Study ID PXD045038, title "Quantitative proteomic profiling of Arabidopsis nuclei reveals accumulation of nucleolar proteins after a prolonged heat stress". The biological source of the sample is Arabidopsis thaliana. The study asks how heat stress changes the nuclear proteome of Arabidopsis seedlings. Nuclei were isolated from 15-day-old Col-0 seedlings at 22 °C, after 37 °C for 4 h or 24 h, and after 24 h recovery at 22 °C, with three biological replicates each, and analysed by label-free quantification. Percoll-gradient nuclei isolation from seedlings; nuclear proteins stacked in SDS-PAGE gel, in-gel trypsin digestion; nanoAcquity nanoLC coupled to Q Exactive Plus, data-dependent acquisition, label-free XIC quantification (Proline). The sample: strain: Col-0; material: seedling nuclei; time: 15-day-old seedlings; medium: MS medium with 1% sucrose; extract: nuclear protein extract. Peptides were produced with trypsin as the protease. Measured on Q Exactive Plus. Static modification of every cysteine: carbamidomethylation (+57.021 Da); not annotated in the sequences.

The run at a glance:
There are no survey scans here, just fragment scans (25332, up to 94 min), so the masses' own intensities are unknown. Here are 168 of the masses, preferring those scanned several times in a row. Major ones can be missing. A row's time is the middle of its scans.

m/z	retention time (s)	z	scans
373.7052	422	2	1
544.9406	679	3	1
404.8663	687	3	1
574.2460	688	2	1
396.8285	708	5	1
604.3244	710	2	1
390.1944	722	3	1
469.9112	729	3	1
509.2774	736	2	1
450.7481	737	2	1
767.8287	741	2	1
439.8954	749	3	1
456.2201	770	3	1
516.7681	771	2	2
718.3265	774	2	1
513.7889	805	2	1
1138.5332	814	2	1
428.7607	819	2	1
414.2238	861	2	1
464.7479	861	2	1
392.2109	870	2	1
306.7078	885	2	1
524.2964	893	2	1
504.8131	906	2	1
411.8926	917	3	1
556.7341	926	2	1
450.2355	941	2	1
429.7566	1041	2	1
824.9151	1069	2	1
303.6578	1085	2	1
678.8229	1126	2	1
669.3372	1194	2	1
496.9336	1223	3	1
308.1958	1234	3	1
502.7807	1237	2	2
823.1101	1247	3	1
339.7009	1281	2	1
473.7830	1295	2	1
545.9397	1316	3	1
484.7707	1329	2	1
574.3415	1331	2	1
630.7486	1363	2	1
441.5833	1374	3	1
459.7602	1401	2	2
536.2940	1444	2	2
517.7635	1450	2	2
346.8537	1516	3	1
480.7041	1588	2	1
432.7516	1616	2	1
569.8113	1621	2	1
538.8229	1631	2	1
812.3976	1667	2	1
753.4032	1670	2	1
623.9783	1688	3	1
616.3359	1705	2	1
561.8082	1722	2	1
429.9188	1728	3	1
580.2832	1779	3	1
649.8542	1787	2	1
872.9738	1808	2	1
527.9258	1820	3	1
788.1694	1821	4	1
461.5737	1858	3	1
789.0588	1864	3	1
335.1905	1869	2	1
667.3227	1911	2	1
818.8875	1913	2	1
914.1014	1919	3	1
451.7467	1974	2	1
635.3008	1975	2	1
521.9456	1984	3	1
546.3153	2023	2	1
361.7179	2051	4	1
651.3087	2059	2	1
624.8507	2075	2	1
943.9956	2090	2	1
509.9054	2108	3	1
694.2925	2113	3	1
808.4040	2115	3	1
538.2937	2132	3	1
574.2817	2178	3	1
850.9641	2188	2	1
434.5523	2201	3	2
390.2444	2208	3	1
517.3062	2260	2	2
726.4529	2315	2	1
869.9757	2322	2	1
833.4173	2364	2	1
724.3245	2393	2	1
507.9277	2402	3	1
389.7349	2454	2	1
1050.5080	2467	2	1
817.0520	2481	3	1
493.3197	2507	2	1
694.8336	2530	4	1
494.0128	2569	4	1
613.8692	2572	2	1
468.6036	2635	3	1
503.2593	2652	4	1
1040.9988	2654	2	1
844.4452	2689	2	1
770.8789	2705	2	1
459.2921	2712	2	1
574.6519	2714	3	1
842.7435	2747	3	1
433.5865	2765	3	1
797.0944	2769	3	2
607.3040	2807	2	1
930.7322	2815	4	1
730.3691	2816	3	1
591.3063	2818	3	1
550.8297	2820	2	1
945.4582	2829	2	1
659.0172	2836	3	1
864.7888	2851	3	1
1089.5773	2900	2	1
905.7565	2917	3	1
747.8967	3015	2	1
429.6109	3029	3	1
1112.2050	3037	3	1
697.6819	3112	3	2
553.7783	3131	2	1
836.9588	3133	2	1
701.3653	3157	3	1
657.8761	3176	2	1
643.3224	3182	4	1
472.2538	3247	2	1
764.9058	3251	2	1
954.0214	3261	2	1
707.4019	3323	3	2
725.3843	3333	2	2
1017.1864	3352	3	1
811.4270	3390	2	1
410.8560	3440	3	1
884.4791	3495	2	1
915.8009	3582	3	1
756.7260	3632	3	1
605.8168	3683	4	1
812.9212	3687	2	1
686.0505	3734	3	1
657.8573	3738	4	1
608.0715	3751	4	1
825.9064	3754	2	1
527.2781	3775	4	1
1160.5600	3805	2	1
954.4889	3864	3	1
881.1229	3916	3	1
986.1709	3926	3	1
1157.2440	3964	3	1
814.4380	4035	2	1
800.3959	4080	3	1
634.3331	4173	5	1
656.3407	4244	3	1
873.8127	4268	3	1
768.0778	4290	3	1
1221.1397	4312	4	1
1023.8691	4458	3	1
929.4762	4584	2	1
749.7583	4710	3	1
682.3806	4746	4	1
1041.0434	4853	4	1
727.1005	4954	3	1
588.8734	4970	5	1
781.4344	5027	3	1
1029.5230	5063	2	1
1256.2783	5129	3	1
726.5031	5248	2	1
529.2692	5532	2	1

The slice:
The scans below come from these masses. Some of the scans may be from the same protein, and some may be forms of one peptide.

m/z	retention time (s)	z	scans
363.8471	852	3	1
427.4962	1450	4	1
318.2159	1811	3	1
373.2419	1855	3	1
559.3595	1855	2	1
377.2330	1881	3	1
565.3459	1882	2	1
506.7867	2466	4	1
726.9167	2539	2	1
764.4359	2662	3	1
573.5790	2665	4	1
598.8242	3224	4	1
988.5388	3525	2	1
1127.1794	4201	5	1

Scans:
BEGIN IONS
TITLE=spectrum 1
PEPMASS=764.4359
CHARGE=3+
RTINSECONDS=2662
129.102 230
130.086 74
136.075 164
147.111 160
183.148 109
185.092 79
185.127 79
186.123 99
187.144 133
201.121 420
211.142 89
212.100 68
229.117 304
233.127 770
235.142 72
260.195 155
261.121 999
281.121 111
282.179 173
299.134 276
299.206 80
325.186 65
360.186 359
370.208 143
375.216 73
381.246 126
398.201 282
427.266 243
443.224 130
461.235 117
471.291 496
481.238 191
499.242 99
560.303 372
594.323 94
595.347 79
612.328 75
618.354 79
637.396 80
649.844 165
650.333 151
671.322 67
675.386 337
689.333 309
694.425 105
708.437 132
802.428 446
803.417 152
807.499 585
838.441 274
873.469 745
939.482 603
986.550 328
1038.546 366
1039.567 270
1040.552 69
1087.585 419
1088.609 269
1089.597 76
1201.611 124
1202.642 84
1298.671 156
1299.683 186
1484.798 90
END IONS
Peptide candidates:
1) IGKQPIAVPSNVTIALEGQDLK (prob. 0.99)
From: Large ribosomal subunit protein uL6c (RPL6, O23049)
Matched peaks: 873.47: y8, 807.50: b8, 802.43: y7, 1087.59: y10, 560.30: y5, 986.55: y9, 689.33: y6, 398.20: internal VPSN, 299.13: internal PSN, 1088.61: b11-NH3, 427.27: b4, 129.10: y1-H2O, 282.18: b3-NH3, 147.11: y1, 260.20: y2, 708.44: b7, 381.25: internal PIAV, 281.12: internal PSN-H2O, 1484.80: y14, 299.21: b3, 637.40: b6, 1089.60: y21++, 612.33: internal PSNVTI, 130.09: y1-NH3, 375.22: y3, 671.32: y6-H2O
Apparently also in the isolation window: VEPYVTYGFPNLK [z=2] - 229.12: b2, 471.29: y4, 618.35: y5, 838.44: y7, 1298.67: y11

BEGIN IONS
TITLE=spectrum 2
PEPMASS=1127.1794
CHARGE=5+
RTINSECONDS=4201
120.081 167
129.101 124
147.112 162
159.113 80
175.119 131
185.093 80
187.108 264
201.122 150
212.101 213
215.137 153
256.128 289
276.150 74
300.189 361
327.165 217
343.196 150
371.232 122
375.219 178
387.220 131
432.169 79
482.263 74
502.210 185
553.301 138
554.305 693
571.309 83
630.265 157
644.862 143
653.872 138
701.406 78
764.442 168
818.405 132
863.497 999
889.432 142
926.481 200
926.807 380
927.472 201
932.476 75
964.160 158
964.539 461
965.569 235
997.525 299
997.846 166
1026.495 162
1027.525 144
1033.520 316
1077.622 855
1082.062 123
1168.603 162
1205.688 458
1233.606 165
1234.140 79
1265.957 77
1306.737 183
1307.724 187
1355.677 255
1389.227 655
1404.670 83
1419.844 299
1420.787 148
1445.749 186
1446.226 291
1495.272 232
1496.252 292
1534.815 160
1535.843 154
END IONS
Peptide candidates: none found

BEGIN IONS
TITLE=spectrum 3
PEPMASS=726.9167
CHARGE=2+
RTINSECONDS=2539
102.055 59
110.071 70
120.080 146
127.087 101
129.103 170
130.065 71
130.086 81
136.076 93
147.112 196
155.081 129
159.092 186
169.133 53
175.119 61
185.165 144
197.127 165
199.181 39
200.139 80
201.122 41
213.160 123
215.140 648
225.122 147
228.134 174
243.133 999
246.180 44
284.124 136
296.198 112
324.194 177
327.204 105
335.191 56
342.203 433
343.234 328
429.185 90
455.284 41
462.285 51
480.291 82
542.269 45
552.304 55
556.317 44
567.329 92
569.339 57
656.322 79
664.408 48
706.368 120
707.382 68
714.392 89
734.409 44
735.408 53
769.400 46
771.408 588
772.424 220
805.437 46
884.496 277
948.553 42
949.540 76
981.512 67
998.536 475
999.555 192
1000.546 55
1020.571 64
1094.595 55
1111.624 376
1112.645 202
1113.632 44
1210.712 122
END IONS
Peptide candidates:
1) ELVLNLGFSHPVK (prob. 0.99)
From: Large ribosomal subunit protein uL6c (RPL6, O23049)
Matched peaks: 243.13: b2, 215.14: a2, 771.41: y7, 998.54: y9, 342.20: b3, 1111.62: y10, 343.23: y3, 884.50: y8, 147.11: y1, 324.19: b3-H2O, 228.13: internal LN, 129.10: y1-H2O, 197.13: internal PV, 225.12: b2-H2O, 120.08: Imm-F, 185.17: internal LV-CO, 213.16: internal LV, 1210.71: y11, 327.20: internal VLN, 567.33: y5, 429.19: internal GFSH, 714.39: y6, 480.29: y4, 130.09: y1-NH3, 200.14: internal LN-CO, 110.07: Imm-H, 981.51: y9-NH3, 102.06: a1, 569.34: b5, 552.30: b5-NH3, 1094.60: y10-NH3, 169.13: internal PV-CO, 664.41: b6-H2O, 556.32: y10++, 246.18: y2, 455.28: b4

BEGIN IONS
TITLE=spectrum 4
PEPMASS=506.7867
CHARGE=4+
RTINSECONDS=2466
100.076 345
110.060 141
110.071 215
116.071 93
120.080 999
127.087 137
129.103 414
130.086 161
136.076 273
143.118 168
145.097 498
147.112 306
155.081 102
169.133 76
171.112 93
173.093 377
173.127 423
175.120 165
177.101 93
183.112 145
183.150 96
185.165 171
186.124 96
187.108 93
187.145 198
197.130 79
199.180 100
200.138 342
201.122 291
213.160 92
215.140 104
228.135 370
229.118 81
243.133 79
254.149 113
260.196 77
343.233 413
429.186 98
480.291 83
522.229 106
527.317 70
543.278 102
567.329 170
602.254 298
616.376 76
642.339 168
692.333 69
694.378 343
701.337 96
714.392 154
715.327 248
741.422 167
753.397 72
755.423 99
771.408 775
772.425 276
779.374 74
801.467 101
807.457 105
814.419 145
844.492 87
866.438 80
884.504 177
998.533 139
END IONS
Relative to scan 3, this peptide measures about 571.30 Da heavier. Recurring here: that scan's y1, y3, y4, y5, y6, y7, y8 and y9. Shifted by that mass: scan 3's b2 to 814.42 (b8 here).
Peptide candidates:
1) ATVDGKELVLNLGFSHPVK (prob. 0.99)
From: Large ribosomal subunit protein uL6c (RPL6, O23049)
Matched peaks: 120.08: Imm-F, 771.41: y7, 145.10: a2, 173.13: internal TV-CO, 129.10: y1-H2O, 343.23: y3, 173.09: b2, 228.14: internal LN, 200.14: internal LN-CO, 147.11: y1, 201.12: internal TV, 110.07: Imm-H, 884.50: y8, 185.17: internal LV-CO, 567.33: y5, 143.12: internal LG-CO, 130.09: y1-NH3, 714.39: y6, 183.11: internal TV-H2O, 814.42: b8, 998.53: y9, 254.15: b3-H2O, 215.14: internal EL-CO, 155.08: b2-H2O, 429.19: internal GFSH, 701.34: b7, 186.12: internal GK, 171.11: internal LG, 213.16: internal LV, 480.29: y4, 197.13: internal PV, 243.13: internal EL, 169.13: internal PV-CO, 753.40: y7-H2O

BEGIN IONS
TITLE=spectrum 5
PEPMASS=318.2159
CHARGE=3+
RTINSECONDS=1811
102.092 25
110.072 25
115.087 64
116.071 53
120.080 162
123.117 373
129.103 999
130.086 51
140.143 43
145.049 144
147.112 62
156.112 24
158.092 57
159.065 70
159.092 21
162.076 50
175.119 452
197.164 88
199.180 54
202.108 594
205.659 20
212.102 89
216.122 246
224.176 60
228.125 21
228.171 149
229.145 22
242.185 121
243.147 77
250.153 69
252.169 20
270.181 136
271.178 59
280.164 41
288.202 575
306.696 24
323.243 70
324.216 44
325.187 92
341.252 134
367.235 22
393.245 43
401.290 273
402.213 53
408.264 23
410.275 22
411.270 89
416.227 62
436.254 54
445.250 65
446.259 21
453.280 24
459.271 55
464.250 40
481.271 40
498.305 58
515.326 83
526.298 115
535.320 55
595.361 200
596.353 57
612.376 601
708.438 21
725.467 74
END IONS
Peptide candidates:
1) VKLPNLIR (prob. 0.99)
From: Phospho-2-dehydro-3-deoxyheptonate aldolase 2, chloroplastic (DHS2, Q00218)
Matched peaks: 612.38: y5, 288.20: y2, 175.12: y1, 401.29: y3, 595.36: y5-NH3, 228.17: b2, 341.25: b3, 325.19: internal LPN, 515.33: y4, 725.47: y6, 323.24: b3-H2O, 271.18: y2-NH3, 498.31: y4-NH3, 158.09: y1-NH3, 535.32: b5-NH3, 324.22: b6-H2O++, 306.70: y5++, 453.28: internal KLPN, 708.44: y6-NH3

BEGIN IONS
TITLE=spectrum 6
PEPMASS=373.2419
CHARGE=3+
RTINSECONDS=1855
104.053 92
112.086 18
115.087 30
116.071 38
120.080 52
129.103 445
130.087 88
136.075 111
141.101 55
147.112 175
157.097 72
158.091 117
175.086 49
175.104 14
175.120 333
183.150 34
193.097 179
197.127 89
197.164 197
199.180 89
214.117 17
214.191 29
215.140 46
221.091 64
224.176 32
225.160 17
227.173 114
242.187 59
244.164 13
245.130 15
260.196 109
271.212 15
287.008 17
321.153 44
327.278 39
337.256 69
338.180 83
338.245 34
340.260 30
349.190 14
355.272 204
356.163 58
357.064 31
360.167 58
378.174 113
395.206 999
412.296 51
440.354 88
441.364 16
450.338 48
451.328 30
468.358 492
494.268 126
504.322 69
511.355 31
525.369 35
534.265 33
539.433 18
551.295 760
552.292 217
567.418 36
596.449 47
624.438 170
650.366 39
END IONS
Peptide candidates:
1) KLILVGVGYR (prob. 0.99)
From: Large ribosomal subunit protein uL6c (RPL6, O23049)
Matched peaks: 395.21: y3, 551.30: y5, 468.36: b4, 129.10: internal VG-CO, 175.12: y1, 355.27: b3, 193.10: internal GY-CO, 624.44: b6, 494.27: y4, 158.09: y1-NH3, 378.17: y3-NH3, 136.08: Imm-Y, 338.18: y2, 157.10: internal VG, 337.26: b3-H2O, 221.09: internal GY, 242.19: b2, 450.34: b4-H2O, 596.45: a6, 321.15: y2-NH3, 650.37: y6, 327.28: a3, 567.42: b5, 338.25: b3-NH3, 534.27: y5-NH3, 224.18: b2-H2O, 451.33: b4-NH3, 340.26: internal LIL, 214.19: a2, 539.43: a5, 112.09: Imm-R-NH3, 225.16: b2-NH3

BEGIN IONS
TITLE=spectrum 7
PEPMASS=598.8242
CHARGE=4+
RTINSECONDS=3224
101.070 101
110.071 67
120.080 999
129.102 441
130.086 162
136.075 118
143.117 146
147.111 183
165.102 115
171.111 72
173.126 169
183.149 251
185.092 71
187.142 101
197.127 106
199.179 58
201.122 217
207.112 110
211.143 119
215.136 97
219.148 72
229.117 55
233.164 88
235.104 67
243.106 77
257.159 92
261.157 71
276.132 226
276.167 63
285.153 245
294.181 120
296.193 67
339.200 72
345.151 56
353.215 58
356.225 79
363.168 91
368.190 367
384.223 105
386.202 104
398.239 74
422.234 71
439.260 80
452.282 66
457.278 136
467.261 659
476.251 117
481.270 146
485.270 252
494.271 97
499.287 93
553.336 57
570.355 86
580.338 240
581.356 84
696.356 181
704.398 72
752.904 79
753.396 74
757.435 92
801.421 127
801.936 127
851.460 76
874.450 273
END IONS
Peptide candidates:
1) LSFQLTTPLGNAFKPHQAFFK (prob. 0.90)
From: Dolichyl-diphosphooligosaccharide--protein glycosyltransferase subunit 2 (RPN2, Q93Z16)
Matched peaks: 120.08: Imm-F, 129.10: y1-H2O, 874.45: y7, 285.15: internal LGN, 201.12: b2, 147.11: y1, 696.36: y12++, 173.13: a2, 130.09: y1-NH3, 801.42: y14++, 294.18: y2, 476.25: b4, 101.07: Imm-Q, 494.27: y4-H2O, 752.90: y13++, 243.11: internal GNA, 110.07: Imm-H, 276.17: y2-H2O

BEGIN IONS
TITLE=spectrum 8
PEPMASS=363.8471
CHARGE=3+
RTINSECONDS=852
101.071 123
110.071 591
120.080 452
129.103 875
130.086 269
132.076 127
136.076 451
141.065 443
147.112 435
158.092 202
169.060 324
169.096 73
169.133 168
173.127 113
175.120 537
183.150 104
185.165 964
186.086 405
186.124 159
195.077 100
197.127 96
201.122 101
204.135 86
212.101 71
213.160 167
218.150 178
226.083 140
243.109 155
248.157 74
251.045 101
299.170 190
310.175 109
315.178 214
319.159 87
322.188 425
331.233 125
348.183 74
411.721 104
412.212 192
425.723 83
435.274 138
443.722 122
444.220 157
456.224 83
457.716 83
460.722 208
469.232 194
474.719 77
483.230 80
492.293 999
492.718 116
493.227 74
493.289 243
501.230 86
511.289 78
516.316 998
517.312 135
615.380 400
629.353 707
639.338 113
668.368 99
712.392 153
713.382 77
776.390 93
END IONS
Peptide candidates:
1) ANQM(+15.99)HGLFR (prob. 0.99)
From: Large ribosomal subunit protein uL6c (RPL6, O23049)
Matched peaks: 492.29: y4, 629.35: y5, 110.07: Imm-H, 175.12: y1, 120.08: Imm-F, 322.19: y2, 186.09: b2, 169.06: b2-NH3, 315.18: y5++, 158.09: a2, 444.22: y7-NH3++, 712.39: y6-CH4SO, 435.27: y3, 101.07: Imm-Q, 776.39: y6, 501.23: y8-NH3++

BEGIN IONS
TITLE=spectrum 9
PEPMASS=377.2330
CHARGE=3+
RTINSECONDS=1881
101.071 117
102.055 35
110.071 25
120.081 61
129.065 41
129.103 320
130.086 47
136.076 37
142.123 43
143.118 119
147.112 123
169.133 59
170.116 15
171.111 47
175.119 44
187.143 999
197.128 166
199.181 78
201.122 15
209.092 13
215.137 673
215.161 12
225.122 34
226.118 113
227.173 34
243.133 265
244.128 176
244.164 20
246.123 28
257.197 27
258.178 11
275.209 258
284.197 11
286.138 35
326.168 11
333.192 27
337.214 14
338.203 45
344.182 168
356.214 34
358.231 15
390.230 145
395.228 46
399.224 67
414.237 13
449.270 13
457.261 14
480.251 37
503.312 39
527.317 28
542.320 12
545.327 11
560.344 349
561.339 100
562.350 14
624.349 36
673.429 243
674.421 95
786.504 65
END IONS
Peptide candidates:
1) TLEILGIDKK (prob. 0.99)
From: Dolichyl-diphosphooligosaccharide--protein glycosyltransferase subunit 2 (RPN2, Q93Z16)
Matched peaks: 187.14: a2, 215.14: b2, 560.34: y5, 129.10: y1-H2O, 243.13: internal LE, 275.21: y2, 673.43: y6, 244.13: internal DK, 344.18: b3, 197.13: b2-H2O, 390.23: y3, 147.11: y1, 143.12: internal LG-CO, 199.18: internal IL-CO, 399.22: internal LGID, 786.50: y7, 130.09: y1-NH3, 171.11: internal LG, 338.20: internal LEI-H2O, 503.31: y4, 286.14: internal GID, 102.06: Imm-E, 225.12: internal LE-H2O, 227.17: internal IL, 356.21: internal LEI, 257.20: y2-H2O, 337.21: y6++, 457.26: b4, 449.27: y8-H2O++, 542.32: y5-H2O, 258.18: y2-NH3, 284.20: internal ILG, 326.17: b3-H2O

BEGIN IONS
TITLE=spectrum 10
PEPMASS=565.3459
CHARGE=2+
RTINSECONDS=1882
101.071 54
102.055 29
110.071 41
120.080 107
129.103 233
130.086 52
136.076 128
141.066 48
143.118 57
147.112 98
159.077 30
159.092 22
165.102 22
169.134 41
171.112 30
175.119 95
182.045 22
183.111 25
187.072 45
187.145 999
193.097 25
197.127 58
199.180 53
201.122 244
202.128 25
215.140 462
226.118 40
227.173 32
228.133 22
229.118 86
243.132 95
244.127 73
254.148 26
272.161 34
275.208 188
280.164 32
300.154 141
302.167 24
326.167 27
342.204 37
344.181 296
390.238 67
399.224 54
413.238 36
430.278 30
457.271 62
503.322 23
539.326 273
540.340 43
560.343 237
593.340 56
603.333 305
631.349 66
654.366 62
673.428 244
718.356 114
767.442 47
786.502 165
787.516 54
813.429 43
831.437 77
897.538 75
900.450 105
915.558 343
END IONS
Same neutral mass as scan 9, at another charge and at about the same time. Shared peaks include that scan's b4, y1, y2, y3, y4, y5, y6 and y7.
Peptide candidates:
1) TLEILGIDKK (prob. 0.99)
From: Dolichyl-diphosphooligosaccharide--protein glycosyltransferase subunit 2 (RPN2, Q93Z16)
Matched peaks: 187.15: a2, 215.14: b2, 915.56: y8, 344.18: b3, 201.12: internal ID-CO, 673.43: y6, 560.34: y5, 129.10: y1-H2O, 275.21: y2, 786.50: y7, 147.11: y1, 229.12: internal ID, 897.54: y8-H2O, 390.24: y3, 457.27: b4, 197.13: b2-H2O, 399.22: internal LGID, 130.09: y1-NH3, 413.24: internal EILG, 272.16: y5-NH3++, 102.06: Imm-E, 326.17: b3-H2O, 202.13: internal ID-CO M+1, 503.32: y4

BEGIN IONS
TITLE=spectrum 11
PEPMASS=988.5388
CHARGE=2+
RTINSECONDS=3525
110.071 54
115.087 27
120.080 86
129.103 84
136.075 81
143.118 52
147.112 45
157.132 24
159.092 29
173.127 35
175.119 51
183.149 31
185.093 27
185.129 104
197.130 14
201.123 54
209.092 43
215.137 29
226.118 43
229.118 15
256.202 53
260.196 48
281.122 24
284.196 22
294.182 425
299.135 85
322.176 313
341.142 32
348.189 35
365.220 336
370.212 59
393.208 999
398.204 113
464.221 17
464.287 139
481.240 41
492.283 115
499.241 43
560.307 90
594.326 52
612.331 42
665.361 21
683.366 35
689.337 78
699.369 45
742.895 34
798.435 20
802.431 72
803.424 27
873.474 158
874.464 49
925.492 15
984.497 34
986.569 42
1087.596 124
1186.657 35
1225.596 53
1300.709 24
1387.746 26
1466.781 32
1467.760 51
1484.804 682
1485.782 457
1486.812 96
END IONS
Compared with scan 1, this peptide measures about 315.22 Da lighter. The peaks in common include that scan's y2, y5, y6, y7, y8, y9, y10 and y14. Moved by the same mass: scan 1's b6 to 322.18 (b3 here), b7 to 393.21 (b4 here), b8 to 492.28 (b5 here).
Peptide candidates:
1) (-17.03)-QPIAVPSNVTIALEGQDLK (prob. 0.99)
From: Large ribosomal subunit protein uL6c (RPL6, O23049)
Matched peaks: 393.21: b4, 1484.80: y14, 294.18: a3, 365.22: a4, 322.18: b3, 873.47: y8, 464.29: a5, 1087.60: y10, 492.28: b5, 398.20: internal VPSN, 185.13: internal IA, 560.31: y5, 299.14: internal PSN, 129.10: y1-H2O, 689.34: y6, 802.43: y7, 201.12: internal VT, 1467.76: y14-NH3, 260.20: y2, 147.11: y1, 209.09: b2, 986.57: y9, 612.33: internal PSNVTI, 1186.66: y11, 173.13: internal VT-CO, 742.90: y14++, 1466.78: y14-H2O, 215.14: internal TI, 185.09: internal PS, 1387.75: y13, 157.13: internal IA-CO, 1300.71: y12, 281.12: internal PSN-H2O, 284.20: internal IAV, 229.12: internal DL, 197.13: internal VP

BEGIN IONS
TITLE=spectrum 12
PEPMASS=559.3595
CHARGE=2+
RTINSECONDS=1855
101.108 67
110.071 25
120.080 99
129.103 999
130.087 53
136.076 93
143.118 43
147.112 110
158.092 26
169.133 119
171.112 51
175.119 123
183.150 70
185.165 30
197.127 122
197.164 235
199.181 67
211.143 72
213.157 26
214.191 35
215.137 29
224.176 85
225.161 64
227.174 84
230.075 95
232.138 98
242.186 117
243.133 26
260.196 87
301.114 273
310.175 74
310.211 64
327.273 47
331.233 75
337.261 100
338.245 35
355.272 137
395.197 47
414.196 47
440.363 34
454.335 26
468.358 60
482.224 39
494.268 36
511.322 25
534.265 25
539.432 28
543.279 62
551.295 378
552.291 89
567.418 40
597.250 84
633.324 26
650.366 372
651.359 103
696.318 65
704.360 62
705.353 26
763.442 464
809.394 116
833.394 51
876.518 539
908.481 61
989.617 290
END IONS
The same neutral mass as scan 6, in a different charge state and at about the same time. Recurring here: that scan's b3, b4, b5, y1, y3, y4, y5 and y6.
Peptide candidates:
1) KLILVGVGYR (prob. 0.99)
From: Large ribosomal subunit protein uL6c (RPL6, O23049)
Matched peaks: 876.52: y8, 763.44: y7, 551.30: y5, 650.37: y6, 989.62: y9, 355.27: b3, 175.12: y1, 242.19: b2, 337.26: b3-H2O, 136.08: Imm-Y, 224.18: b2-H2O, 227.17: internal LI, 199.18: internal LI-CO, 101.11: a1, 225.16: b2-NH3, 468.36: b4, 327.27: a3, 395.20: y3, 567.42: b5, 494.27: y4, 338.25: b3-NH3, 214.19: a2, 440.36: a4, 633.32: y6-NH3, 158.09: y1-NH3, 534.27: y5-NH3
Apparently also in the isolation window: IPVLVDGDYK [z=2] - 147.11: y1, 211.14: b2, 310.18: y2, 310.21: b3, 482.22: y4, 597.25: y5, 696.32: y6

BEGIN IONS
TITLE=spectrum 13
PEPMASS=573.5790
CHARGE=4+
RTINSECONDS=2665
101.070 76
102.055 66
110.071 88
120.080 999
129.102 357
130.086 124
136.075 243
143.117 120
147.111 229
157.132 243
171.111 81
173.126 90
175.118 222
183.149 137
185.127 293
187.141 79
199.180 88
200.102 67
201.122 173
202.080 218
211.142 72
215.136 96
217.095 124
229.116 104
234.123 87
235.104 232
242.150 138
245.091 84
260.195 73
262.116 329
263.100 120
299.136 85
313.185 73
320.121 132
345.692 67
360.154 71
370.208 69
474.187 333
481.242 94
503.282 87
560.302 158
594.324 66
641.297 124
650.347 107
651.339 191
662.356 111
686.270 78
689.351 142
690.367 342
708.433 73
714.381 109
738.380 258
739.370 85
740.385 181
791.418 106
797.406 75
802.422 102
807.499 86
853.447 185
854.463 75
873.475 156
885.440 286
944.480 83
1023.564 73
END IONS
The same neutral mass as scan 1, at another charge and at about the same time. The peaks in common include that scan's b7, b8, y1, y2, y5, y7 and y8.
Peptide candidates:
1) IGKQPIAVPSNVTIALEGQDLK (prob. 0.90)
From: Large ribosomal subunit protein uL6c (RPL6, O23049)
Matched peaks: 129.10: y1-H2O, 147.11: y1, 560.30: y5, 873.48: y8, 689.35: y6, 130.09: y1-NH3, 143.12: a2, 802.42: y7, 503.28: y4, 807.50: b8, 171.11: b2, 101.07: Imm-Q, 708.43: b7, 260.20: y2, 102.06: Imm-E

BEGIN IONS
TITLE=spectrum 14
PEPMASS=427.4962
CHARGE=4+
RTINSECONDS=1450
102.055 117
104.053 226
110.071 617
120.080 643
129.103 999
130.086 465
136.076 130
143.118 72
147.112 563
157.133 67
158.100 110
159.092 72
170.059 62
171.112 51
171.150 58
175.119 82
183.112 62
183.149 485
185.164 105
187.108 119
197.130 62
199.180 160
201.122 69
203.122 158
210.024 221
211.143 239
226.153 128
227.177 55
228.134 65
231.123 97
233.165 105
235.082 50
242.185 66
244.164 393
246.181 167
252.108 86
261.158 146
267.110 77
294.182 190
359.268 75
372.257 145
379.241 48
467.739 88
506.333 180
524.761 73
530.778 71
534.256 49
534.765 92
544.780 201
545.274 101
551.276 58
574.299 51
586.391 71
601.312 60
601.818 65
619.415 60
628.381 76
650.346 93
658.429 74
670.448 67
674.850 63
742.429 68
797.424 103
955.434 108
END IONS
Peptide candidates:
1) LKHESQVEHIFLVK (prob. 0.99)
From: Dolichyl-diphosphooligosaccharide--protein glycosyltransferase subunit 2 (RPN2, Q93Z16)
Matched peaks: 129.10: y1-H2O, 120.08: Imm-F, 110.07: Imm-H, 147.11: y1, 130.09: y1-NH3, 544.78: b9++, 506.33: y4, 246.18: y2, 102.06: Imm-E, 467.74: b8-NH3++, 359.27: y3, 242.19: b2, 601.82: b10++ M+1, 674.85: b11++, 601.31: b10++, 619.42: y5, 379.24: b3

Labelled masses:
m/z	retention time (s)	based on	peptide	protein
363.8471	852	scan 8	ANQM(+15.99)HGLFR	RPL6
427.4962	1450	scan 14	LKHESQVEHIFLVK	RPN2
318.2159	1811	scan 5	VKLPNLIR	DHS2
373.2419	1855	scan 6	KLILVGVGYR	RPL6
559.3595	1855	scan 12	KLILVGVGYR	RPL6
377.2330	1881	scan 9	TLEILGIDKK	RPN2
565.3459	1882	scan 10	TLEILGIDKK	RPN2
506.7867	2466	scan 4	ATVDGKELVLNLGFSHPVK	RPL6
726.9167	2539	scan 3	ELVLNLGFSHPVK	RPL6
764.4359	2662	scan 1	IGKQPIAVPSNVTIALEGQDLK	RPL6
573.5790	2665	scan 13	IGKQPIAVPSNVTIALEGQDLK	RPL6
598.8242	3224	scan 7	LSFQLTTPLGNAFKPHQAFFK	RPN2
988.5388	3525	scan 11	(-17.03)-QPIAVPSNVTIALEGQDLK	RPL6
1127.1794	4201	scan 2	not assigned	-

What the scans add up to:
- Scans 1, 3, 4, 6, 8, 11, 12 and 13: 6 peptides of Large ribosomal subunit protein uL6c (RPL6, O23049). These scans cover residues 46-67, 104-112 and 129-157 of its 223 residues.
- Scans 7, 9, 10 and 14: 3 peptides of Dolichyl-diphosphooligosaccharide--protein glycosyltransferase subunit 2 (RPN2, Q93Z16). These scans cover residues 59-68 and 466-500 of its 691 residues.